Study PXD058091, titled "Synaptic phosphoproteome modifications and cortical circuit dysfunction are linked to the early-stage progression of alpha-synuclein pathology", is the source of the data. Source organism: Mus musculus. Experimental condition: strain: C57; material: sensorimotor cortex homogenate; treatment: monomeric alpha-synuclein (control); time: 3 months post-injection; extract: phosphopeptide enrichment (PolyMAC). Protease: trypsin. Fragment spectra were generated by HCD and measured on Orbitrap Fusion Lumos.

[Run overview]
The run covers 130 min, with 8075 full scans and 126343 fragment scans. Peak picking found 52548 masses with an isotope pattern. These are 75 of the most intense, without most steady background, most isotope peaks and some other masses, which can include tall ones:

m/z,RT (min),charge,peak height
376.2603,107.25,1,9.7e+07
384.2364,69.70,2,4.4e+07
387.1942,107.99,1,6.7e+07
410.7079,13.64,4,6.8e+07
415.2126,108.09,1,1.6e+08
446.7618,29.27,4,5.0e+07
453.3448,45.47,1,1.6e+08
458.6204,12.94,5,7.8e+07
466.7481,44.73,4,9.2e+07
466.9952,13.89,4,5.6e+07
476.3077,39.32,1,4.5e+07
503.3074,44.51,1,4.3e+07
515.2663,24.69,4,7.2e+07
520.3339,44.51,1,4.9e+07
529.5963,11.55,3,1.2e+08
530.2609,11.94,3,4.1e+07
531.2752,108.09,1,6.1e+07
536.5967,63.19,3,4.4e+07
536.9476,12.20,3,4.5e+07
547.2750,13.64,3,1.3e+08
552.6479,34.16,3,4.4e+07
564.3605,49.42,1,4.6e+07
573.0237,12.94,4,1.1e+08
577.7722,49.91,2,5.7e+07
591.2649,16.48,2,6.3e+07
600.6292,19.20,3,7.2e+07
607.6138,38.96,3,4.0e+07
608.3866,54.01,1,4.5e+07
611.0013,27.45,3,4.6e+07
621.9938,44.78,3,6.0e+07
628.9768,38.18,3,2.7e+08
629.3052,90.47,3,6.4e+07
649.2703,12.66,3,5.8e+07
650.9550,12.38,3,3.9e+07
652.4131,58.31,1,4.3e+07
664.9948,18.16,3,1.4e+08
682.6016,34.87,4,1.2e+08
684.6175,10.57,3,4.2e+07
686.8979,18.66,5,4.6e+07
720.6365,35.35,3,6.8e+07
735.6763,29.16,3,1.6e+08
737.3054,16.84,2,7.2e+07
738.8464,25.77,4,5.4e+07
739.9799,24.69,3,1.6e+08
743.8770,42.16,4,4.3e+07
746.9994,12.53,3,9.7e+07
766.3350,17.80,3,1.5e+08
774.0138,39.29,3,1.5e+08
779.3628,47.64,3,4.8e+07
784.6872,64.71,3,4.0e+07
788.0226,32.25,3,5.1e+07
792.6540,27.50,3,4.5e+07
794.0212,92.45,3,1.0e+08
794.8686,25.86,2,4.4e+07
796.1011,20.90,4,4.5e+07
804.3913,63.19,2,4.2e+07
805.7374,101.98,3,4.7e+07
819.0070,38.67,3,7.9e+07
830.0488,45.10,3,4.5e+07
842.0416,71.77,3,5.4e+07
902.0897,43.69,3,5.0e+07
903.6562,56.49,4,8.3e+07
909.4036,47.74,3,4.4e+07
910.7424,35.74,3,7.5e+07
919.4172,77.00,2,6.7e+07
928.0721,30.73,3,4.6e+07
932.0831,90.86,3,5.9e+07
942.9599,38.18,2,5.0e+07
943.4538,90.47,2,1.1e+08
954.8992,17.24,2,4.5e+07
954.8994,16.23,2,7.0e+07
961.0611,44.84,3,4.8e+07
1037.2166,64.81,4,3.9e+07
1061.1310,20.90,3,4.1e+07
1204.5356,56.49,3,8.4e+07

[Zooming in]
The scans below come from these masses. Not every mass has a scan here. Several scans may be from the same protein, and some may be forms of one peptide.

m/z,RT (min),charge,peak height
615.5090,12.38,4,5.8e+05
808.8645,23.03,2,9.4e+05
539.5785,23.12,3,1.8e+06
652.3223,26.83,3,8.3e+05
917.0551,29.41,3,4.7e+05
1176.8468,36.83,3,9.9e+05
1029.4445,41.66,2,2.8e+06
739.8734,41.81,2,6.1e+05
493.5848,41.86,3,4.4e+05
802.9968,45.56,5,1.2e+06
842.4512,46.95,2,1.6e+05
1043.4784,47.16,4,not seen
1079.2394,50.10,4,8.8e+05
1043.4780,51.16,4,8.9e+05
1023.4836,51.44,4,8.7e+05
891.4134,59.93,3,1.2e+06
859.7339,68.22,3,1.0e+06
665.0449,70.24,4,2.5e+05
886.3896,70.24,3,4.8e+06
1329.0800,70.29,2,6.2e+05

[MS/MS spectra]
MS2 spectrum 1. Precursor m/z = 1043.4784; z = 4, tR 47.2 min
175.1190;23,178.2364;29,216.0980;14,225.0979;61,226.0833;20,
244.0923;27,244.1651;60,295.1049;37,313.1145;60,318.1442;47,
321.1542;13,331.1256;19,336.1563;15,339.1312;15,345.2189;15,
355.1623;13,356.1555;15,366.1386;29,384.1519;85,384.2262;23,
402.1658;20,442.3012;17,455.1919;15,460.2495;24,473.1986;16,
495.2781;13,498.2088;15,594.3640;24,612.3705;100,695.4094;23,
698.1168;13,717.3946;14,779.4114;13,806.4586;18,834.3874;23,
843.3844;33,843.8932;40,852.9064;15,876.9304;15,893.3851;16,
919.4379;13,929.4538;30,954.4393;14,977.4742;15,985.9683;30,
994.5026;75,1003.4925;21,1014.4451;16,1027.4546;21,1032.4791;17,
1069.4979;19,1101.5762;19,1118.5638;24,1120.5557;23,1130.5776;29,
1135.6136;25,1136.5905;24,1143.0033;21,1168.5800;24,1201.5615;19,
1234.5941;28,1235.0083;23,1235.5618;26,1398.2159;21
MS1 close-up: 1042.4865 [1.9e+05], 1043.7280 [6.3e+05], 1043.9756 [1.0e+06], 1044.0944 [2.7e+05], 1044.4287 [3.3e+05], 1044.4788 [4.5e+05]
Best hit: ENSAAPS[Phospho]PGRPQSAS[Phospho]PAKEEQKSETLVNAQQT[Phospho]PLGTPK
ID confidence: possible, 40%
Close rivals: ENSAAPSPGRPQS[Phospho]AS[Phospho]PAKEEQKSETLVNAQQT[Phospho]PLGTPK (unlikely, 10%); ENSAAPS[Phospho]PGRPQS[Phospho]ASPAKEEQKSETLVNAQQT[Phospho]PLGTPK (unlikely, 10%); ENSAAPS[Phospho]PGRPQSAS[Phospho]PAKEEQKSETLVNAQQTPLGT[Phospho]PK (unlikely, 5%)
Localization is not certain.
Matched peaks, taking the likeliest candidate:
175.1190;23 "?",178.2364;29 "?",216.0980;14 "a2",225.0979;61 "?",226.0833;20 "b2-H2O",
244.0923;27 "b2",244.1651;60 "y2",295.1049;37 "?",313.1145;60 "b3-H2O",318.1442;47 "?",
321.1542;13 "?",331.1256;19 "b3",336.1563;15 "?",339.1312;15 "?",345.2189;15 "y3",
355.1623;13 "?",356.1555;15 "?",366.1386;29 "?",384.1519;85 "b4-H2O",384.2262;23 "y4-H2O",
402.1658;20 "b4",442.3012;17 "?",455.1919;15 "b5-H2O",460.2495;24 "?",473.1986;16 "b5",
495.2781;13 "?",498.2088;15 "?",594.3640;24 "y6-H2O",612.3705;100 "y6",695.4094;23 "y7-H3PO4",
698.1168;13 "?",717.3946;14 "?",779.4114;13 "?",806.4586;18 "?",834.3874;23 "?",
843.3844;33 "?",843.8932;40 "?",852.9064;15 "?",876.9304;15 "?",893.3851;16 "?",
919.4379;13 "?",929.4538;30 "?",954.4393;14 "?",977.4742;15 "?",985.9683;30 "?",
994.5026;75 "?",1003.4925;21 "?",1014.4451;16 "?",1027.4546;21 "b20-H3PO4(2+)",1032.4791;17 "y9-NH3",
1069.4979;19 "?",1101.5762;19 "?",1118.5638;24 "?",1120.5557;23 "y10",1130.5776;29 "?",
1135.6136;25 "?",1136.5905;24 "y11-H3PO4",1143.0033;21 "?",1168.5800;24 "?",1201.5615;19 "?",
1234.5941;28 "y11",1235.0083;23 "?",1235.5618;26 "?",1398.2159;21 "?"

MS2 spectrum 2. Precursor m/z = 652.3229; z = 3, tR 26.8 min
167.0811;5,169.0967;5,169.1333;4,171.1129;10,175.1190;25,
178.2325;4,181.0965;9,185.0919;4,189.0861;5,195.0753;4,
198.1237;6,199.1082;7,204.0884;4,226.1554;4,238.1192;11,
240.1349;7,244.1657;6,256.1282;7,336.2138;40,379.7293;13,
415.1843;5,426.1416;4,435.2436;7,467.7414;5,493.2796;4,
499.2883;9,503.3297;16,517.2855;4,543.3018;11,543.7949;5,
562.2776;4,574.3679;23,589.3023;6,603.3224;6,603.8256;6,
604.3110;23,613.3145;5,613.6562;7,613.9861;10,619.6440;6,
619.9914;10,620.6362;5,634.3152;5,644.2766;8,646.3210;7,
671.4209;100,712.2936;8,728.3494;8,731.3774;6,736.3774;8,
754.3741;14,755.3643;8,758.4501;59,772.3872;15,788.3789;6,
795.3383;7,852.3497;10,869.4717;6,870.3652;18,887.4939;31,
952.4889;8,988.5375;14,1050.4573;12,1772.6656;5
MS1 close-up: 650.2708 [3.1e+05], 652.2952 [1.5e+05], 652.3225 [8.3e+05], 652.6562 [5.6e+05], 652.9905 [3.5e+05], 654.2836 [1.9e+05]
Best hit: KSTS[Phospho]IDTGPTESPASLKR
ID confidence: possible, 40%
Close rivals: KS[Phospho]TSIDTGPTESPASLKR (unlikely, 35%); KST[Phospho]SIDTGPTESPASLKR (unlikely, 20%)
Localization is not certain.
Matched peaks, taking the likeliest candidate:
167.0811;5 "int(SP-H2O)",169.0967;5 "int(PA)",169.1333;4 "?",171.1129;10 "?",175.1190;25 "y1",
178.2325;4 "?",181.0965;9 "?",185.0919;4 "int(SP)",189.0861;5 "int(ST)",195.0753;4 "?",
198.1237;6 "b2-H2O",199.1082;7 "b2-NH3",204.0884;4 "?",226.1554;4 "?",238.1192;11 "int(TGP-H2O)",
240.1349;7 "?",244.1657;6 "?",256.1282;7 "int(TGP)",336.2138;40 "y6(2+)",379.7293;13 "y7(2+)",
415.1843;5 "int(PTES)",426.1416;4 "?",435.2436;7 "y8-H2O(2+)",467.7414;5 "?",493.2796;4 "?",
499.2883;9 "b5-H3PO4",503.3297;16 "y4",517.2855;4 "?",543.3018;11 "y10(2+)",543.7949;5 "?",
562.2776;4 "?",574.3679;23 "y5",589.3023;6 "?",603.3224;6 "?",603.8256;6 "?",
604.3110;23 "?",613.3145;5 "?",613.6562;7 "?",613.9861;10 "?",619.6440;6 "?",
619.9914;10 "?",620.6362;5 "?",634.3152;5 "?",644.2766;8 "?",646.3210;7 "precursor-H2O(3+)",
671.4209;100 "y6",712.2936;8 "b6",728.3494;8 "?",731.3774;6 "?",736.3774;8 "?",
754.3741;14 "?",755.3643;8 "?",758.4501;59 "y7",772.3872;15 "b8-H3PO4",788.3789;6 "?",
795.3383;7 "?",852.3497;10 "b8-H2O",869.4717;6 "?",870.3652;18 "b8",887.4939;31 "y8",
952.4889;8 "?",988.5375;14 "y9",1050.4573;12 "b10-H2O",1772.6656;5 "?"

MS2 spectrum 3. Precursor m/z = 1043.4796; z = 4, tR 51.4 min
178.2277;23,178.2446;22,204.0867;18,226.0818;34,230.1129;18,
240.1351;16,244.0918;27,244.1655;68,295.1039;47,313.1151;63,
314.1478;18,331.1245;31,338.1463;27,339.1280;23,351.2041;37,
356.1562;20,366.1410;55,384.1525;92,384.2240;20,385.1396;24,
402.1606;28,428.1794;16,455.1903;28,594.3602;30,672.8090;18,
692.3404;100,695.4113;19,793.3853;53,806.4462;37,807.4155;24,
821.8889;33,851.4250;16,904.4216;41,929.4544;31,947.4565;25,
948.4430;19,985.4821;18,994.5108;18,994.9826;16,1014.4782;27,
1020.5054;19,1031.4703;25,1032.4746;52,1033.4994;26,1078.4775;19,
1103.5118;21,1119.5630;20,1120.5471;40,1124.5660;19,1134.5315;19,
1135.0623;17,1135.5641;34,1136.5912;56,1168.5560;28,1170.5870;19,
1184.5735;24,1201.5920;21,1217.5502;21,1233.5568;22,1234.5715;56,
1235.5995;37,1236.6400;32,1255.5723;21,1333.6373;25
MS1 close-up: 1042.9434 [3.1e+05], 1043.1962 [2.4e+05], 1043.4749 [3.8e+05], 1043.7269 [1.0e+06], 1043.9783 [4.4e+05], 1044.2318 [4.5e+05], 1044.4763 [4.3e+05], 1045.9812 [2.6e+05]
Best hit: ENSAAPS[Phospho]PGRPQSAS[Phospho]PAKEEQKSETLVNAQQTPLGT[Phospho]PK
ID confidence: possible, 40%
Close rivals: ENSAAPS[Phospho]PGRPQS[Phospho]ASPAKEEQKSETLVNAQQTPLGT[Phospho]PK (unlikely, 10%); ENSAAPSPGRPQS[Phospho]AS[Phospho]PAKEEQKSETLVNAQQTPLGT[Phospho]PK (unlikely, 10%); ENSAAPS[Phospho]PGRPQSASPAKEEQKS[Phospho]ETLVNAQQTPLGT[Phospho]PK (unlikely, 10%)
Localization is not certain.
Matched peaks, taking the likeliest candidate:
178.2277;23 "?",178.2446;22 "?",204.0867;18 "y3-H2O(2+)",226.0818;34 "b2-H2O",230.1129;18 "int(QT)",
240.1351;16 "int(AAP)",244.0918;27 "b2",244.1655;68 "y2",295.1039;47 "?",313.1151;63 "b3-H2O",
314.1478;18 "int(NAQ)",331.1245;31 "b3",338.1463;27 "?",339.1280;23 "?",351.2041;37 "?",
356.1562;20 "?",366.1410;55 "?",384.1525;92 "b4-H2O",384.2240;20 "y4-H3PO4",385.1396;24 "b4-NH3",
402.1606;28 "b4",428.1794;16 "?",455.1903;28 "b5-H2O",594.3602;30 "y6-H3PO4",672.8090;18 "?",
692.3404;100 "y6",695.4113;19 "y7-H3PO4",793.3853;53 "y7",806.4462;37 "?",807.4155;24 "?",
821.8889;33 "?",851.4250;16 "?",904.4216;41 "y8-NH3",929.4544;31 "?",947.4565;25 "?",
948.4430;19 "?",985.4821;18 "?",994.5108;18 "?",994.9826;16 "?",1014.4782;27 "?",
1020.5054;19 "?",1031.4703;25 "?",1032.4746;52 "y9-NH3",1033.4994;26 "?",1078.4775;19 "?",
1103.5118;21 "y10-NH3",1119.5630;20 "?",1120.5471;40 "y10",1124.5660;19 "?",1134.5315;19 "?",
1135.0623;17 "?",1135.5641;34 "?",1136.5912;56 "y11-H3PO4",1168.5560;28 "?",1170.5870;19 "?",
1184.5735;24 "?",1201.5920;21 "?",1217.5502;21 "y11-NH3",1233.5568;22 "y33(3+)",1234.5715;56 "y11",
1235.5995;37 "?",1236.6400;32 "?",1255.5723;21 "?",1333.6373;25 "y12"

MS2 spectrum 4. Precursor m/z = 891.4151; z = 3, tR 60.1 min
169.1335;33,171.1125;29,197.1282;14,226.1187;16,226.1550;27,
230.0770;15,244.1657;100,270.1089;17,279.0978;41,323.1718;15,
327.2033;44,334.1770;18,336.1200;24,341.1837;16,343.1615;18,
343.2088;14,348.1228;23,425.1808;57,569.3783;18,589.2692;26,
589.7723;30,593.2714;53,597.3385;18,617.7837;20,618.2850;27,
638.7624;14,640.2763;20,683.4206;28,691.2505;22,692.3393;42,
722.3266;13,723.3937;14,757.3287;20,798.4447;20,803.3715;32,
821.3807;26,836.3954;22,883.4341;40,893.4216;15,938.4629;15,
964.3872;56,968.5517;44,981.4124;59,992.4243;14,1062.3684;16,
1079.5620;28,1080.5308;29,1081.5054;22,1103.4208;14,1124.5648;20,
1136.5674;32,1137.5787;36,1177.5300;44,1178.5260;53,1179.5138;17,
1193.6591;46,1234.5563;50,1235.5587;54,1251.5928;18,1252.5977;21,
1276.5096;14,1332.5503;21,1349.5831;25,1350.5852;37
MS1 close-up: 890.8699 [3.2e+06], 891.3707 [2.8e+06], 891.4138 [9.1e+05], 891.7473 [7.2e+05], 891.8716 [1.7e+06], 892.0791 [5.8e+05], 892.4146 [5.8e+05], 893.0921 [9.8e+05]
Best hit: T[Phospho]QAQHSSPGEMASSPQGLDNPALLR
ID confidence: likely, 70%
Close rivals: TQAQHSS[Phospho]PGEMASSPQGLDNPALLR (unlikely, 15%); TQAQHS[Phospho]SPGEMASSPQGLDNPALLR (unlikely, 5%)
Localization is not certain.
Matched peaks, taking the likeliest candidate:
169.1335;33 "?",171.1125;29 "?",197.1282;14 "?",226.1187;16 "?",226.1550;27 "?",
230.0770;15 "?",244.1657;100 "?",270.1089;17 "?",279.0978;41 "?",323.1718;15 "?",
327.2033;44 "?",334.1770;18 "?",336.1200;24 "?",341.1837;16 "?",343.1615;18 "?",
343.2088;14 "?",348.1228;23 "?",425.1808;57 "?",569.3783;18 "y5",589.2692;26 "?",
589.7723;30 "?",593.2714;53 "?",597.3385;18 "y11(2+)",617.7837;20 "?",618.2850;27 "?",
638.7624;14 "?",640.2763;20 "?",683.4206;28 "y6",691.2505;22 "?",692.3393;42 "?",
722.3266;13 "b7-H3PO4",723.3937;14 "?",757.3287;20 "?",798.4447;20 "y7",803.3715;32 "?",
821.3807;26 "?",836.3954;22 "?",883.4341;40 "?",893.4216;15 "?",938.4629;15 "?",
964.3872;56 "?",968.5517;44 "y9",981.4124;59 "?",992.4243;14 "?",1062.3684;16 "?",
1079.5620;28 "?",1080.5308;29 "?",1081.5054;22 "?",1103.4208;14 "b10",1124.5648;20 "?",
1136.5674;32 "?",1137.5787;36 "?",1177.5300;44 "?",1178.5260;53 "?",1179.5138;17 "?",
1193.6591;46 "y11",1234.5563;50 "?",1235.5587;54 "?",1251.5928;18 "?",1252.5977;21 "?",
1276.5096;14 "?",1332.5503;21 "?",1349.5831;25 "?",1350.5852;37 "?"

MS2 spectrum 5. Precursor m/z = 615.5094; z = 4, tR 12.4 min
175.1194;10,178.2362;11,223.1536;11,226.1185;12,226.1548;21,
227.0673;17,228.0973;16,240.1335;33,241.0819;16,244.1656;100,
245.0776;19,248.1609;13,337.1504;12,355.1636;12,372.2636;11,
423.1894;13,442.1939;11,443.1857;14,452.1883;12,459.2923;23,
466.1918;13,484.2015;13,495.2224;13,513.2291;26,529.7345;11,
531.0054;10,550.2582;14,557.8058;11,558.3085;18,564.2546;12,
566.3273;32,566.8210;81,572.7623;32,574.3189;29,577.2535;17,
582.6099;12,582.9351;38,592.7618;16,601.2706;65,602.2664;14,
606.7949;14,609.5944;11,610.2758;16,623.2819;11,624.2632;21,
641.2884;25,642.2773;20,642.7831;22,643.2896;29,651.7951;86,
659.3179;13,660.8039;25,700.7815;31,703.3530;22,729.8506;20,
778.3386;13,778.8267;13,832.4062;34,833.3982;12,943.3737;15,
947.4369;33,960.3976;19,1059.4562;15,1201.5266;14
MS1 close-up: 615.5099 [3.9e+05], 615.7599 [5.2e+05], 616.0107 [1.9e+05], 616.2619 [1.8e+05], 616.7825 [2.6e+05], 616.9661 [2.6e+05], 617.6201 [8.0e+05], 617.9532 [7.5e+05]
Best hit: QKSDAEEDGVTGS[Phospho]QDEEDSKPK
ID confidence: confident, 98%
Matched peaks:
175.1194;10 "?",178.2362;11 "?",223.1536;11 "?",226.1185;12 "?",226.1548;21 "y2-H2O",
227.0673;17 "int(ED-H2O)",228.0973;16 "?",240.1335;33 "b2-NH3",241.0819;16 "?",244.1656;100 "y2",
245.0776;19 "int(ED)",248.1609;13 "?",337.1504;12 "?",355.1636;12 "?",372.2636;11 "y3",
423.1894;13 "?",442.1939;11 "b4-NH3",443.1857;14 "b8-H2O(2+)",452.1883;12 "b8(2+)",459.2923;23 "y4",
466.1918;13 "?",484.2015;13 "?",495.2224;13 "?",513.2291;26 "b5-NH3",529.7345;11 "y9-NH3(2+)",
531.0054;10 "?",550.2582;14 "?",557.8058;11 "?",558.3085;18 "?",564.2546;12 "?",
566.3273;32 "?",566.8210;81 "?",572.7623;32 "y10-H3PO4(2+)",574.3189;29 "y5",577.2535;17 "?",
582.6099;12 "?",582.9351;38 "?",592.7618;16 "?",601.2706;65 "y11-H3PO4(2+)",602.2664;14 "?",
606.7949;14 "?",609.5944;11 "?",610.2758;16 "?",623.2819;11 "?",624.2632;21 "?",
641.2884;25 "b6-H2O",642.2773;20 "b6-NH3",642.7831;22 "?",643.2896;29 "?",651.7951;86 "y12-H3PO4(2+)",
659.3179;13 "?",660.8039;25 "?",700.7815;31 "y12(2+)",703.3530;22 "?",729.8506;20 "?",
778.3386;13 "?",778.8267;13 "y14(2+)",832.4062;34 "y7",833.3982;12 "?",943.3737;15 "b9-NH3",
947.4369;33 "y8",960.3976;19 "b9",1059.4562;15 "b10",1201.5266;14 "y11-H3PO4"

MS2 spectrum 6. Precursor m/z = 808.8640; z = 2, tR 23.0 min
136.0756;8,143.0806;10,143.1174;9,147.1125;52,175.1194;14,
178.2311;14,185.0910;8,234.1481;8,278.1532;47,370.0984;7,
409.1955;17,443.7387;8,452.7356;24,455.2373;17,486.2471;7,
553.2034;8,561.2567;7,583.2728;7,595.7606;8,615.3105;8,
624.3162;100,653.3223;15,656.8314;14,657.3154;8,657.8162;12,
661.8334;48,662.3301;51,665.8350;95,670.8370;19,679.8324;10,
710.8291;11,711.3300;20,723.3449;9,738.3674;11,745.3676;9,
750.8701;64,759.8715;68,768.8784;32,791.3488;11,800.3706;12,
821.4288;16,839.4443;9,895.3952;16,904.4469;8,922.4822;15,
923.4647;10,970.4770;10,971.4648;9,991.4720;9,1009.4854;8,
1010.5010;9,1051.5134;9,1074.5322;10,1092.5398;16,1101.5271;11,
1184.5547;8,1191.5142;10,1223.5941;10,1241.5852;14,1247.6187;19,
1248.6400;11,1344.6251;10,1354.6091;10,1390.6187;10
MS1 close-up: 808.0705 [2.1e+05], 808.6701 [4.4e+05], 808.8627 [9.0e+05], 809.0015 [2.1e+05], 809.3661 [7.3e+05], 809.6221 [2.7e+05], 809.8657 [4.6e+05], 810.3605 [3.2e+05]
Best hit: TST[Phospho]PVRSPGGSTMMK
ID confidence: probable, 90%
Close rivals: T[Phospho]STPVRSPGGSTMMK (unlikely, 5%)
Localization is not certain.
Matched peaks, taking the likeliest candidate:
136.0756;8 "?",143.0806;10 "?",143.1174;9 "?",147.1125;52 "y1",175.1194;14 "?",
178.2311;14 "?",185.0910;8 "int(SP)",234.1481;8 "?",278.1532;47 "y2",370.0984;7 "b3",
409.1955;17 "y3",443.7387;8 "?",452.7356;24 "?",455.2373;17 "?",486.2471;7 "?",
553.2034;8 "?",561.2567;7 "?",583.2728;7 "?",595.7606;8 "b12-H2O(2+)",615.3105;8 "y12-H2O(2+)",
624.3162;100 "y12(2+)",653.3223;15 "?",656.8314;14 "?",657.3154;8 "?",657.8162;12 "?",
661.8334;48 "?",662.3301;51 "?",665.8350;95 "y13-H3PO4(2+)",670.8370;19 "?",679.8324;10 "?",
710.8291;11 "?",711.3300;20 "y7",723.3449;9 "?",738.3674;11 "?",745.3676;9 "?",
750.8701;64 "?",759.8715;68 "precursor-H3PO4(2+)",768.8784;32 "?",791.3488;11 "b7-H2O",800.3706;12 "?",
821.4288;16 "?",839.4443;9 "?",895.3952;16 "y9",904.4469;8 "?",922.4822;15 "b10-H3PO4",
923.4647;10 "?",970.4770;10 "?",971.4648;9 "?",991.4720;9 "?",1009.4854;8 "?",
1010.5010;9 "?",1051.5134;9 "y10",1074.5322;10 "?",1092.5398;16 "?",1101.5271;11 "?",
1184.5547;8 "?",1191.5142;10 "b12-NH3",1223.5941;10 "?",1241.5852;14 "b13-H3PO4",1247.6187;19 "y12",
1248.6400;11 "?",1344.6251;10 "?",1354.6091;10 "?",1390.6187;10 "?"

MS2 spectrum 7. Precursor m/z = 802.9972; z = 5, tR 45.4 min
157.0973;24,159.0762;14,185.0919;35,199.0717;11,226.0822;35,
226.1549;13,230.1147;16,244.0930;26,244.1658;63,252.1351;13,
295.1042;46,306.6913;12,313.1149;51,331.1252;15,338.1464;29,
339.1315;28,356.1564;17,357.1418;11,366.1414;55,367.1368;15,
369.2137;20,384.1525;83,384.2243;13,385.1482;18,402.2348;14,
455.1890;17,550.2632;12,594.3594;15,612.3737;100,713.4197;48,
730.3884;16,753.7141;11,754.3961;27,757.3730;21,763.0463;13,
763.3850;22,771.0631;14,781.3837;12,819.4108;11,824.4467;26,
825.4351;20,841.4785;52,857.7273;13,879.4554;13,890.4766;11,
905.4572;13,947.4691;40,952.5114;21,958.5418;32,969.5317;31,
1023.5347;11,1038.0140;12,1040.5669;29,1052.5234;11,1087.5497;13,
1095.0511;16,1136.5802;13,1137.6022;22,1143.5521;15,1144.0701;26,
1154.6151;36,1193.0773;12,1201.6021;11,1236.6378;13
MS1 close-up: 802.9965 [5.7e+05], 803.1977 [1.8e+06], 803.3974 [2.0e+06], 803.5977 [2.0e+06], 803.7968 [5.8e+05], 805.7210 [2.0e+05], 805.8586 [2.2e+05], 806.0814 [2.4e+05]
Best hit: ENSAAPS[Phospho]PGRPQSASPAKEEQKSETLVNAQQTPLGTPK
ID confidence: possible, 40%
Close rivals: ENSAAPSPGRPQSAS[Phospho]PAKEEQKSETLVNAQQTPLGTPK (unlikely, 30%); ENSAAPSPGRPQS[Phospho]ASPAKEEQKSETLVNAQQTPLGTPK (unlikely, 10%)
Localization is not certain.
Matched peaks, taking the likeliest candidate:
157.0973;24 "int(SP-CO)",159.0762;14 "int(SA)",185.0919;35 "int(SP)",199.0717;11 "?",226.0822;35 "b2-H2O",
226.1549;13 "y2-H2O",230.1147;16 "int(QT)",244.0930;26 "b2",244.1658;63 "y2",252.1351;13 "?",
295.1042;46 "?",306.6913;12 "y6(2+)",313.1149;51 "b3-H2O",331.1252;15 "b3",338.1464;29 "?",
339.1315;28 "?",356.1564;17 "?",357.1418;11 "?",366.1414;55 "?",367.1368;15 "?",
369.2137;20 "int(TPLG)",384.1525;83 "b4-H2O",384.2243;13 "y4-H2O",385.1482;18 "?",402.2348;14 "y4",
455.1890;17 "b5-H2O",550.2632;12 "?",594.3594;15 "y6-H2O",612.3737;100 "y6",713.4197;48 "y7",
730.3884;16 "?",753.7141;11 "?",754.3961;27 "?",757.3730;21 "?",763.0463;13 "?",
763.3850;22 "?",771.0631;14 "?",781.3837;12 "?",819.4108;11 "?",824.4467;26 "y8-NH3",
825.4351;20 "?",841.4785;52 "y8",857.7273;13 "?",879.4554;13 "?",890.4766;11 "?",
905.4572;13 "?",947.4691;40 "?",952.5114;21 "y9-NH3",958.5418;32 "?",969.5317;31 "y9",
1023.5347;11 "?",1038.0140;12 "?",1040.5669;29 "y10",1052.5234;11 "?",1087.5497;13 "?",
1095.0511;16 "?",1136.5802;13 "?",1137.6022;22 "?",1143.5521;15 "?",1144.0701;26 "?",
1154.6151;36 "y11",1193.0773;12 "?",1201.6021;11 "?",1236.6378;13 "?"

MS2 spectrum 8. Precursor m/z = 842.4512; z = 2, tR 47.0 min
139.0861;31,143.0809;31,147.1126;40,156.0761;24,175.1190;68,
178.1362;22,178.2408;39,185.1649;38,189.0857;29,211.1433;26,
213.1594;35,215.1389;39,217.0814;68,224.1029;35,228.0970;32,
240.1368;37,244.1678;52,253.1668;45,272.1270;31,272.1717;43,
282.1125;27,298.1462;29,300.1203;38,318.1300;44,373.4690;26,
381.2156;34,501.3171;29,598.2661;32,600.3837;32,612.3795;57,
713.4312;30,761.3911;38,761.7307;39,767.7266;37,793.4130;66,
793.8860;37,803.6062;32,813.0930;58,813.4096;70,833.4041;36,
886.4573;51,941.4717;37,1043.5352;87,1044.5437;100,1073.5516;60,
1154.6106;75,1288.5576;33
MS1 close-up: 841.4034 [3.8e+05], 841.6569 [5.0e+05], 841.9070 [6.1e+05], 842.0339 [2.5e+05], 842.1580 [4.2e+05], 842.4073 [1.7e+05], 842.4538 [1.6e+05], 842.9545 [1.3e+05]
Best hit: SETLVNAQQTPLGTPK
ID confidence: probable, 90%
Matched peaks:
139.0861;31 "?",143.0809;31 "?",147.1126;40 "y1",156.0761;24 "?",175.1190;68 "?",
178.1362;22 "?",178.2408;39 "?",185.1649;38 "?",189.0857;29 "a2",211.1433;26 "?",
213.1594;35 "?",215.1389;39 "?",217.0814;68 "b2",224.1029;35 "?",228.0970;32 "?",
240.1368;37 "?",244.1678;52 "y2",253.1668;45 "?",272.1270;31 "?",272.1717;43 "?",
282.1125;27 "?",298.1462;29 "?",300.1203;38 "b3-H2O",318.1300;44 "b3",373.4690;26 "?",
381.2156;34 "?",501.3171;29 "?",598.2661;32 "?",600.3837;32 "?",612.3795;57 "y6",
713.4312;30 "y7",761.3911;38 "?",761.7307;39 "?",767.7266;37 "?",793.4130;66 "?",
793.8860;37 "?",803.6062;32 "?",813.0930;58 "?",813.4096;70 "?",833.4041;36 "?",
886.4573;51 "?",941.4717;37 "?",1043.5352;87 "?",1044.5437;100 "?",1073.5516;60 "?",
1154.6106;75 "y11",1288.5576;33 "?"

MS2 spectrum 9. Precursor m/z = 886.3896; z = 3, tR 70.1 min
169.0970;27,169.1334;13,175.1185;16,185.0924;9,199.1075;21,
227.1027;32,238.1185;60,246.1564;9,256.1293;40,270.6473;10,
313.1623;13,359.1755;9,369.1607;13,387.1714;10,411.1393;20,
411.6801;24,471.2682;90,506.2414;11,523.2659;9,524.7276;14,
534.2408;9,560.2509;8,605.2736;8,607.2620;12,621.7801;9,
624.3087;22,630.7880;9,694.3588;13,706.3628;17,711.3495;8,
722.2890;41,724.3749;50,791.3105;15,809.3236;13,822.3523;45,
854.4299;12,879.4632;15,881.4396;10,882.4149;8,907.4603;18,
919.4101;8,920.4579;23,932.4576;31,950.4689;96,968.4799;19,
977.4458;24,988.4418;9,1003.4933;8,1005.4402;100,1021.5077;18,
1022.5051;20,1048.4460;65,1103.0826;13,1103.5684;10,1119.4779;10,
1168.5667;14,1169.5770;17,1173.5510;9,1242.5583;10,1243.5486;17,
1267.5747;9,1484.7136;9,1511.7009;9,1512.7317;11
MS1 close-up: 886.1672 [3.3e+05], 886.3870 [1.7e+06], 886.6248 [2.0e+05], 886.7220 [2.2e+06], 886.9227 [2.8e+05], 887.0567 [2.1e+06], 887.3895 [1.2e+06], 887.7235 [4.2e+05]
Best hit: SRS[Phospho]PVDSPVPASMFAPEPSS[Phospho]PGAAR
ID confidence: probable, 85%
Close rivals: SRS[Phospho]PVDSPVPASMFAPEPS[Phospho]SPGAAR (unlikely, 5%)
Localization is not certain.
Matched peaks, taking the likeliest candidate:
169.0970;27 "int(PA)",169.1334;13 "?",175.1185;16 "y1",185.0924;9 "int(SP)",199.1075;21 "int(PE-CO)",
227.1027;32 "int(PE)",238.1185;60 "int(PAS-H2O)",246.1564;9 "y2",256.1293;40 "int(PAS)",270.6473;10 "y6-H3PO4(2+)",
313.1623;13 "b3-H3PO4",359.1755;9 "?",369.1607;13 "?",387.1714;10 "int(PASM)",411.1393;20 "b3",
411.6801;24 "y8(2+)",471.2682;90 "y5",506.2414;11 "?",523.2659;9 "?",524.7276;14 "y10(2+)",
534.2408;9 "int(PASMF)",560.2509;8 "y11(2+)",605.2736;8 "int(PASMFA)",607.2620;12 "b5",621.7801;9 "b12-H2O(2+)",
624.3087;22 "b6-H3PO4",630.7880;9 "b12(2+)",694.3588;13 "?",706.3628;17 "?",711.3495;8 "b7-H3PO4",
722.2890;41 "b6",724.3749;50 "y8-H3PO4",791.3105;15 "b7-H2O",809.3236;13 "b7",822.3523;45 "y8",
854.4299;12 "?",879.4632;15 "?",881.4396;10 "?",882.4149;8 "?",907.4603;18 "b9-H3PO4",
919.4101;8 "?",920.4579;23 "?",932.4576;31 "?",950.4689;96 "y10-H3PO4",968.4799;19 "?",
977.4458;24 "a9",988.4418;9 "?",1003.4933;8 "?",1005.4402;100 "b9",1021.5077;18 "y11-H3PO4",
1022.5051;20 "y11-H3PO4 M+1",1048.4460;65 "y10",1103.0826;13 "?",1103.5684;10 "?",1119.4779;10 "y11",
1168.5667;14 "y12-H3PO4",1169.5770;17 "y12-H3PO4 M+1",1173.5510;9 "?",1242.5583;10 "b12-H2O",1243.5486;17 "b12-NH3",
1267.5747;9 "?",1484.7136;9 "?",1511.7009;9 "?",1512.7317;11 "?"

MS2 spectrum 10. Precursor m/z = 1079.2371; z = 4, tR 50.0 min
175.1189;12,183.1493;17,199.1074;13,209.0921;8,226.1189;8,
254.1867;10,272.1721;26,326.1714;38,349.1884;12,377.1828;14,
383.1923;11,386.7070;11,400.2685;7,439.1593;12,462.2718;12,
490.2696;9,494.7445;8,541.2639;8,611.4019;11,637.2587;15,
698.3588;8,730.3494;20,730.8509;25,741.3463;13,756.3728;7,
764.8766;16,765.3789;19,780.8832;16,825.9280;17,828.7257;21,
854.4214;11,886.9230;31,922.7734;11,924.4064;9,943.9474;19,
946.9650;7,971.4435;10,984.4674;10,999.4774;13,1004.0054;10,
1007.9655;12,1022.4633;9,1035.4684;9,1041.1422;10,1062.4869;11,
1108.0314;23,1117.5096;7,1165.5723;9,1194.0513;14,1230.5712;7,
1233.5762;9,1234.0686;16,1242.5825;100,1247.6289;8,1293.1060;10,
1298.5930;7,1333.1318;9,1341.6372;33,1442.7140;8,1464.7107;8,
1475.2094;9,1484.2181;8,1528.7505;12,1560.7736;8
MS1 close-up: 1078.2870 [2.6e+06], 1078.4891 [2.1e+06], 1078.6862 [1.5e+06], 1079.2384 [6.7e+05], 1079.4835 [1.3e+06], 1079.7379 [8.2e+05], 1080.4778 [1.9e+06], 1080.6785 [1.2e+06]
Best hit: EPAPLNGS[Phospho]AAELPATKEENQTGPTTTPS[Phospho]DTQDLDM[Oxidation]KKPR picked at isotope +2
ID confidence: unlikely, 25%
Close rivals: EPAPLNGSAAELPAT[Phospho]KEENQTGPTTTPS[Phospho]DTQDLDM[Oxidation]KKPR picked at isotope +2 (unlikely, 5%); EPAPLNGSAAELPATKEENQTGPTTT[Phospho]PS[Phospho]DTQDLDM[Oxidation]KKPR picked at isotope +2 (unlikely, 5%)
Localization is not certain.
Matched peaks, taking the likeliest candidate:
175.1189;12 "y1",183.1493;17 "?",199.1074;13 "a2",209.0921;8 "b2-H2O",226.1189;8 "?",
254.1867;10 "?",272.1721;26 "y2",326.1714;38 "?",349.1884;12 "?",377.1828;14 "b4-H2O",
383.1923;11 "?",386.7070;11 "y6-H2O(2+)",400.2685;7 "y3",439.1593;12 "?",462.2718;12 "?",
490.2696;9 "b5-H2O",494.7445;8 "?",541.2639;8 "?",611.4019;11 "y5-CH4SO",637.2587;15 "?",
698.3588;8 "?",730.3494;20 "?",730.8509;25 "?",741.3463;13 "?",756.3728;7 "?",
764.8766;16 "y13-H3PO4(2+)",765.3789;19 "y13-H3PO4(2+) M+1",780.8832;16 "?",825.9280;17 "?",828.7257;21 "?",
854.4214;11 "?",886.9230;31 "?",922.7734;11 "?",924.4064;9 "?",943.9474;19 "?",
946.9650;7 "?",971.4435;10 "?",984.4674;10 "?",999.4774;13 "?",1004.0054;10 "?",
1007.9655;12 "?",1022.4633;9 "?",1035.4684;9 "?",1041.1422;10 "?",1062.4869;11 "?",
1108.0314;23 "y20-H3PO4(2+)",1117.5096;7 "?",1165.5723;9 "?",1194.0513;14 "?",1230.5712;7 "?",
1233.5762;9 "b24-H2O(2+)",1234.0686;16 "b24-NH3(2+)",1242.5825;100 "b24(2+)",1247.6289;8 "y10",1293.1060;10 "b25(2+)",
1298.5930;7 "?",1333.1318;9 "?",1341.6372;33 "?",1442.7140;8 "?",1464.7107;8 "?",
1475.2094;9 "?",1484.2181;8 "?",1528.7505;12 "y13-H3PO4",1560.7736;8 "?"

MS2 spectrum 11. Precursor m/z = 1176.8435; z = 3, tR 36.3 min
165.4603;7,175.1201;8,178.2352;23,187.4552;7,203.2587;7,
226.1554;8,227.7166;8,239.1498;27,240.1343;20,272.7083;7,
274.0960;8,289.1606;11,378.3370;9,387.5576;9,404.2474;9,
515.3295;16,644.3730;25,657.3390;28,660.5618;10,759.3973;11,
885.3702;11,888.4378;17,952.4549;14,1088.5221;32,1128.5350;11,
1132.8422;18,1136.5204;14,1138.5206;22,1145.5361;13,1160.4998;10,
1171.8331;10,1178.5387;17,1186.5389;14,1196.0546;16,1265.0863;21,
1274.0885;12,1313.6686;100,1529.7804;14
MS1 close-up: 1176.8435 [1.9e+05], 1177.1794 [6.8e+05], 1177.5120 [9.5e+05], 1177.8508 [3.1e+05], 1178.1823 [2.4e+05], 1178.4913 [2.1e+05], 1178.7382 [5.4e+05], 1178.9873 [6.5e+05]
Best hit: QKSDAEEDGVTGS[Phospho]QDEEDSKPKAEEDEILNR
ID confidence: possible, 45%
Close rivals: QKSDAEEDGVTGSQDEEDS[Phospho]KPKAEEDEILNR (unlikely, 30%); QKSDAEEDGVT[Phospho]GSQDEEDSKPKAEEDEILNR (unlikely, 10%); QKS[Phospho]DAEEDGVTGSQDEEDSKPKAEEDEILNR (unlikely, 5%)
Localization is not certain.
Matched peaks, taking the likeliest candidate:
165.4603;7 "?",175.1201;8 "y1",178.2352;23 "?",187.4552;7 "?",203.2587;7 "?",
226.1554;8 "int(KP)",227.7166;8 "?",239.1498;27 "b2-H2O",240.1343;20 "b2-NH3",272.7083;7 "?",
274.0960;8 "?",289.1606;11 "y2",378.3370;9 "?",387.5576;9 "?",404.2474;9 "?",
515.3295;16 "y4",644.3730;25 "y5",657.3390;28 "y11(2+)",660.5618;10 "?",759.3973;11 "y6",
885.3702;11 "?",888.4378;17 "y7",952.4549;14 "?",1088.5221;32 "y9",1128.5350;11 "?",
1132.8422;18 "?",1136.5204;14 "?",1138.5206;22 "?",1145.5361;13 "?",1160.4998;10 "b11",
1171.8331;10 "?",1178.5387;17 "?",1186.5389;14 "y21-H3PO4(2+)",1196.0546;16 "?",1265.0863;21 "?",
1274.0885;12 "?",1313.6686;100 "y11",1529.7804;14 "?"

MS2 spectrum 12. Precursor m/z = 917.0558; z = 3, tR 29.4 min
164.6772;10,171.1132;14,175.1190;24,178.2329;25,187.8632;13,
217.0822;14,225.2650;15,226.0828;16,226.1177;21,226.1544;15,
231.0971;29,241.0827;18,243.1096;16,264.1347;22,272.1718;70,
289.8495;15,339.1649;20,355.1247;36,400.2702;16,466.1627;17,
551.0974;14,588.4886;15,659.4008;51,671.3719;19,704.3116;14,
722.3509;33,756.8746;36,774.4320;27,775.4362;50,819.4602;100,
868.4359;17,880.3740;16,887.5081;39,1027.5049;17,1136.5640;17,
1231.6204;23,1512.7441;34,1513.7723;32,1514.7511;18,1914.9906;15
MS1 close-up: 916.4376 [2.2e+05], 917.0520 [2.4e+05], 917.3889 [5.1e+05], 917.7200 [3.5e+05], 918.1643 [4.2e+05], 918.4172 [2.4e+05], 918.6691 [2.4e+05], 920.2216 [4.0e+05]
Best hit: EENQTGPTTT[Phospho]PS[Phospho]DTQDLDMKKPR
ID confidence: unlikely, 35%
Close rivals: EENQTGPT[Phospho]TTPS[Phospho]DTQDLDMKKPR (unlikely, 10%); EENQT[Phospho]GPTTTPS[Phospho]DTQDLDMKKPR (unlikely, 10%); EENQTGPTTT[Phospho]PSDT[Phospho]QDLDMKKPR (unlikely, 10%)
Localization is not certain.
Matched peaks, taking the likeliest candidate:
164.6772;10 "?",171.1132;14 "?",175.1190;24 "y1",178.2329;25 "?",187.8632;13 "?",
217.0822;14 "?",225.2650;15 "?",226.0828;16 "?",226.1177;21 "?",226.1544;15 "?",
231.0971;29 "a2",241.0827;18 "b2-H2O",243.1096;16 "?",264.1347;22 "?",272.1718;70 "y2",
289.8495;15 "?",339.1649;20 "?",355.1247;36 "b3-H2O",400.2702;16 "y3",466.1627;17 "?",
551.0974;14 "?",588.4886;15 "?",659.4008;51 "y5",671.3719;19 "?",704.3116;14 "?",
722.3509;33 "?",756.8746;36 "y13-H3PO4(2+)",774.4320;27 "y6",775.4362;50 "?",819.4602;100 "?",
868.4359;17 "?",880.3740;16 "?",887.5081;39 "y7",1027.5049;17 "?",1136.5640;17 "?",
1231.6204;23 "?",1512.7441;34 "y13-H3PO4",1513.7723;32 "?",1514.7511;18 "?",1914.9906;15 "?"

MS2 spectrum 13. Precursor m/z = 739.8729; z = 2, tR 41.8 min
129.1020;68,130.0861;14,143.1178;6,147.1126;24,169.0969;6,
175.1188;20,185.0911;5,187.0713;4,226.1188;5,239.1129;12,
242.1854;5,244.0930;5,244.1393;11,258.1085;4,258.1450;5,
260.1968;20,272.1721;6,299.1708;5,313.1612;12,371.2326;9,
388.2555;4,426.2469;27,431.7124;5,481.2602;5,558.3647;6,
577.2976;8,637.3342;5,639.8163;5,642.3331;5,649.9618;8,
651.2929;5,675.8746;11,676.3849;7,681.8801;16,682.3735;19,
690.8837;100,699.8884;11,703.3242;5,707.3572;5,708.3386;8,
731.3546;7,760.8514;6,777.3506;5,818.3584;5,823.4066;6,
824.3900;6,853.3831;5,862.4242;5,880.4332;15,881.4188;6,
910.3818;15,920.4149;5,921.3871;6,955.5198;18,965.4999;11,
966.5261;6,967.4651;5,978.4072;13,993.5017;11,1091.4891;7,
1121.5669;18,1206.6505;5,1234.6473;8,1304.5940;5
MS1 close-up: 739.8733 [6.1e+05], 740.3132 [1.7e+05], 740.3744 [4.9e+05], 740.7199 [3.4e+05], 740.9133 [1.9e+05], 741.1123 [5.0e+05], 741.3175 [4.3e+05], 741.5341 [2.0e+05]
Best hit: RSS[Phospho]LPNGEGLQLK
ID confidence: probable, 90%
Close rivals: RS[Phospho]SLPNGEGLQLK (unlikely, 5%)
Localization is not certain.
Matched peaks, taking the likeliest candidate:
129.1020;68 "y1-H2O",130.0861;14 "y1-NH3",143.1178;6 "?",147.1126;24 "y1",169.0969;6 "?",
175.1188;20 "?",185.0911;5 "?",187.0713;4 "int(GE)",226.1188;5 "?",239.1129;12 "?",
242.1854;5 "y2-H2O",244.0930;5 "int(GEG)",244.1393;11 "b2",258.1085;4 "?",258.1450;5 "?",
260.1968;20 "y2",272.1721;6 "?",299.1708;5 "int(GLQ)",313.1612;12 "b3-H3PO4",371.2326;9 "y3-NH3",
388.2555;4 "y3",426.2469;27 "b4-H3PO4",431.7124;5 "?",481.2602;5 "?",558.3647;6 "y5",
577.2976;8 "?",637.3342;5 "b6-H3PO4",639.8163;5 "?",642.3331;5 "?",649.9618;8 "?",
651.2929;5 "?",675.8746;11 "?",676.3849;7 "?",681.8801;16 "?",682.3735;19 "?",
690.8837;100 "precursor-H3PO4(2+)",699.8884;11 "?",703.3242;5 "?",707.3572;5 "?",708.3386;8 "?",
731.3546;7 "precursor-NH3(2+)",760.8514;6 "?",777.3506;5 "?",818.3584;5 "?",823.4066;6 "b8-H3PO4",
824.3900;6 "?",853.3831;5 "?",862.4242;5 "?",880.4332;15 "b9-H3PO4",881.4188;6 "?",
910.3818;15 "?",920.4149;5 "?",921.3871;6 "b8",955.5198;18 "y9",965.4999;11 "?",
966.5261;6 "?",967.4651;5 "?",978.4072;13 "b9",993.5017;11 "b10-H3PO4",1091.4891;7 "b10",
1121.5669;18 "b11-H3PO4",1206.6505;5 "?",1234.6473;8 "b12-H3PO4",1304.5940;5 "?"

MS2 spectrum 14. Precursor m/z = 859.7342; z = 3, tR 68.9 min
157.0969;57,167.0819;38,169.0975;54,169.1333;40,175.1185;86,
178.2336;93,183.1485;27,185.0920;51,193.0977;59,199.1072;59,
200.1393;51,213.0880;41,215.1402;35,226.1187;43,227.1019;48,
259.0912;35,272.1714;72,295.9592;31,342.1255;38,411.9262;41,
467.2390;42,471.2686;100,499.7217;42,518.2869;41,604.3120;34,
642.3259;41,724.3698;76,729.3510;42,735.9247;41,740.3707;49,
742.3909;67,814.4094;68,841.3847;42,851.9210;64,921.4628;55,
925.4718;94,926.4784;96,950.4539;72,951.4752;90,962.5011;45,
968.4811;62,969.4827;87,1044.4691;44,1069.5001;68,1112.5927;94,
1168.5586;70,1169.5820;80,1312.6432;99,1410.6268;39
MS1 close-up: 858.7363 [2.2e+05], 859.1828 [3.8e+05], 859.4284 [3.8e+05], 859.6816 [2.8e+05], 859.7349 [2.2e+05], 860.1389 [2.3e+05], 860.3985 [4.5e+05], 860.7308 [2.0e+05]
Compared with scan 9, the neutral mass is about 79.97 Da lighter. The peaks in common include that scan's y1 and y5. Moved by the same mass: that scan's b6 to 642.3259, b7 to 729.3510, b9 to 925.4718, y8 to 742.3909, y10 to 968.4811.
Best hit: SRSPVDSPVPAS[Phospho]MFAPEPSSPGAAR
ID confidence: likely, 75%
Close rivals: SRSPVDSPVPASMFAPEPSS[Phospho]PGAAR (unlikely, 10%)
Localization is not certain.
Matched peaks, taking the likeliest candidate:
157.0969;57 "?",167.0819;38 "?",169.0975;54 "?",169.1333;40 "?",175.1185;86 "y1",
178.2336;93 "?",183.1485;27 "?",185.0920;51 "?",193.0977;59 "?",199.1072;59 "?",
200.1393;51 "?",213.0880;41 "?",215.1402;35 "?",226.1187;43 "int(PGA)",227.1019;48 "?",
259.0912;35 "?",272.1714;72 "?",295.9592;31 "?",342.1255;38 "?",411.9262;41 "?",
467.2390;42 "?",471.2686;100 "y5",499.7217;42 "?",518.2869;41 "?",604.3120;34 "?",
642.3259;41 "b6",724.3698;76 "y8-H2O",729.3510;42 "b7",735.9247;41 "?",740.3707;49 "?",
742.3909;67 "y8",814.4094;68 "?",841.3847;42 "?",851.9210;64 "?",921.4628;55 "?",
925.4718;94 "b9",926.4784;96 "b9 M+1",950.4539;72 "y10-H2O",951.4752;90 "?",962.5011;45 "?",
968.4811;62 "y10",969.4827;87 "?",1044.4691;44 "?",1069.5001;68 "?",1112.5927;94 "?",
1168.5586;70 "y12-H2O",1169.5820;80 "?",1312.6432;99 "?",1410.6268;39 "?"

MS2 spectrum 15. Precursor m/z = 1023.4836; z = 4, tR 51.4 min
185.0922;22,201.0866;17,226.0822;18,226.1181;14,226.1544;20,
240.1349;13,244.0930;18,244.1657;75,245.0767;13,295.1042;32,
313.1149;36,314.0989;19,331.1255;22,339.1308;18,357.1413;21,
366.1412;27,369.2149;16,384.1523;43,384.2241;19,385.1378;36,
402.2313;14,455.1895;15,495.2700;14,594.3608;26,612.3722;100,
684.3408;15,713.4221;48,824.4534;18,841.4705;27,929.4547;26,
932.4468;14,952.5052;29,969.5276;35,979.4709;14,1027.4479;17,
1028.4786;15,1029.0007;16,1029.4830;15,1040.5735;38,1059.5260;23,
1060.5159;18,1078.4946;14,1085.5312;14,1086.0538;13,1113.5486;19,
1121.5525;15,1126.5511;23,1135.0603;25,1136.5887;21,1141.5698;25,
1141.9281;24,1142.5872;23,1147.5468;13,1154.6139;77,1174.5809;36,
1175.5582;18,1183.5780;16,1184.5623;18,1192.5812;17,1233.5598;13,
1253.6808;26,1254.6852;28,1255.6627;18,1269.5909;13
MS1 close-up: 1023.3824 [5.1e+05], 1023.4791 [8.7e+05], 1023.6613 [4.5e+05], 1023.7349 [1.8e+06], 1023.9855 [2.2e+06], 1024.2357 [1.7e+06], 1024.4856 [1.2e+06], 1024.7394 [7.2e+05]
Best hit: ENSAAPS[Phospho]PGRPQSAS[Phospho]PAKEEQKSETLVNAQQTPLGTPK
ID confidence: possible, 40%
Close rivals: ENSAAPSPGRPQS[Phospho]AS[Phospho]PAKEEQKSETLVNAQQTPLGTPK (unlikely, 20%); ENSAAPS[Phospho]PGRPQS[Phospho]ASPAKEEQKSETLVNAQQTPLGTPK (unlikely, 10%); ENSAAPSPGRPQSAS[Phospho]PAKEEQKS[Phospho]ETLVNAQQTPLGTPK (unlikely, 10%)
Localization is not certain.
Matched peaks, taking the likeliest candidate:
185.0922;22 "?",201.0866;17 "?",226.0822;18 "b2-H2O",226.1181;14 "int(PQ)",226.1544;20 "y2-H2O",
240.1349;13 "int(AAP)",244.0930;18 "b2",244.1657;75 "y2",245.0767;13 "?",295.1042;32 "?",
313.1149;36 "b3-H2O",314.0989;19 "b3-NH3",331.1255;22 "b3",339.1308;18 "?",357.1413;21 "?",
366.1412;27 "?",369.2149;16 "int(TPLG)",384.1523;43 "b4-H2O",384.2241;19 "y4-H2O",385.1378;36 "b4-NH3",
402.2313;14 "y4",455.1895;15 "b5-H2O",495.2700;14 "?",594.3608;26 "y6-H2O",612.3722;100 "y6",
684.3408;15 "?",713.4221;48 "y7",824.4534;18 "y8-NH3",841.4705;27 "y8",929.4547;26 "?",
932.4468;14 "?",952.5052;29 "y9-NH3",969.5276;35 "y9",979.4709;14 "?",1027.4479;17 "b20-H3PO4(2+)",
1028.4786;15 "?",1029.0007;16 "?",1029.4830;15 "?",1040.5735;38 "y10",1059.5260;23 "?",
1060.5159;18 "?",1078.4946;14 "?",1085.5312;14 "?",1086.0538;13 "?",1113.5486;19 "?",
1121.5525;15 "?",1126.5511;23 "?",1135.0603;25 "?",1136.5887;21 "y11-H2O",1141.5698;25 "?",
1141.9281;24 "?",1142.5872;23 "?",1147.5468;13 "?",1154.6139;77 "y11",1174.5809;36 "y32(3+)",
1175.5582;18 "?",1183.5780;16 "?",1184.5623;18 "?",1192.5812;17 "?",1233.5598;13 "?",
1253.6808;26 "y12",1254.6852;28 "y12 M+1",1255.6627;18 "?",1269.5909;13 "?"

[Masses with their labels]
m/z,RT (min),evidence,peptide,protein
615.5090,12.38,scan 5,QKSDAEEDGVTGS[Phospho]QDEEDSKPK,Canx
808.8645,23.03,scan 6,TST[Phospho]PVRSPGGSTMMK (site uncertain),Palm
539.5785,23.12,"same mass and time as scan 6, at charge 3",TST[Phospho]PVRSPGGSTMMK (site uncertain),Palm
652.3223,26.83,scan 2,KSTS[Phospho]IDTGPTESPASLKR (site uncertain),Itsn1
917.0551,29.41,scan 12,EENQTGPTTT[Phospho]PS[Phospho]DTQDLDMKKPR (only a guess),"Palm, if the peptide is right"
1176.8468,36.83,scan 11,QKSDAEEDGVTGS[Phospho]QDEEDSKPKAEEDEILNR (site uncertain),Canx
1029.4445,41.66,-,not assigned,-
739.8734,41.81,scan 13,RSS[Phospho]LPNGEGLQLK (site uncertain),Ppm1h
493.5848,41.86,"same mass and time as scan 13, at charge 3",RSS[Phospho]LPNGEGLQLK (site uncertain),Ppm1h
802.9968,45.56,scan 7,ENSAAPS[Phospho]PGRPQSASPAKEEQKSETLVNAQQTPLGTPK (only a guess),"Palm, if the peptide is right"
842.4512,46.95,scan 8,SETLVNAQQTPLGTPK,Palm
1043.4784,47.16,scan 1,ENSAAPS[Phospho]PGRPQSAS[Phospho]PAKEEQKSETLVNAQQT[Phospho]PLGTPK (only a guess),"Palm, if the peptide is right"
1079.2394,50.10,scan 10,EPAPLNGS[Phospho]AAELPATKEENQTGPTTTPS[Phospho]DTQDLDM[Oxidation]KKPR picked at isotope +2 (only a guess),"Palm, if the peptide is right"
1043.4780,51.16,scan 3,ENSAAPS[Phospho]PGRPQSAS[Phospho]PAKEEQKSETLVNAQQTPLGT[Phospho]PK (only a guess),"Palm, if the peptide is right"
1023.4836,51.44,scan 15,ENSAAPS[Phospho]PGRPQSAS[Phospho]PAKEEQKSETLVNAQQTPLGTPK (only a guess),"Palm, if the peptide is right"
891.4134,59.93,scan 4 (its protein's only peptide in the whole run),T[Phospho]QAQHSSPGEMASSPQGLDNPALLR (site uncertain),Ddi2 (rests on one peptide)
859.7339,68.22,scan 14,SRSPVDSPVPAS[Phospho]MFAPEPSSPGAAR (site uncertain),Gtpbp1
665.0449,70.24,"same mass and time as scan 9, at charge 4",SRS[Phospho]PVDSPVPASMFAPEPSS[Phospho]PGAAR (site uncertain),Gtpbp1
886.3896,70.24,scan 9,SRS[Phospho]PVDSPVPASMFAPEPSS[Phospho]PGAAR (site uncertain),Gtpbp1
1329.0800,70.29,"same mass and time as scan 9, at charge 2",SRS[Phospho]PVDSPVPASMFAPEPSS[Phospho]PGAAR (site uncertain),Gtpbp1

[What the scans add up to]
- Scans 5 and 11: 2 peptides of Calnexin (Canx, P35564). These scans cover residues 551-581 of its 591 residues.
- Scans 6 and 8: 2 peptides of Paralemmin-1 (Palm, Q9Z0P4). These scans cover residues 132-147 and 151-165 of its 383 residues. Scans 1, 3, 7, 10, 12 and 15 may belong here too.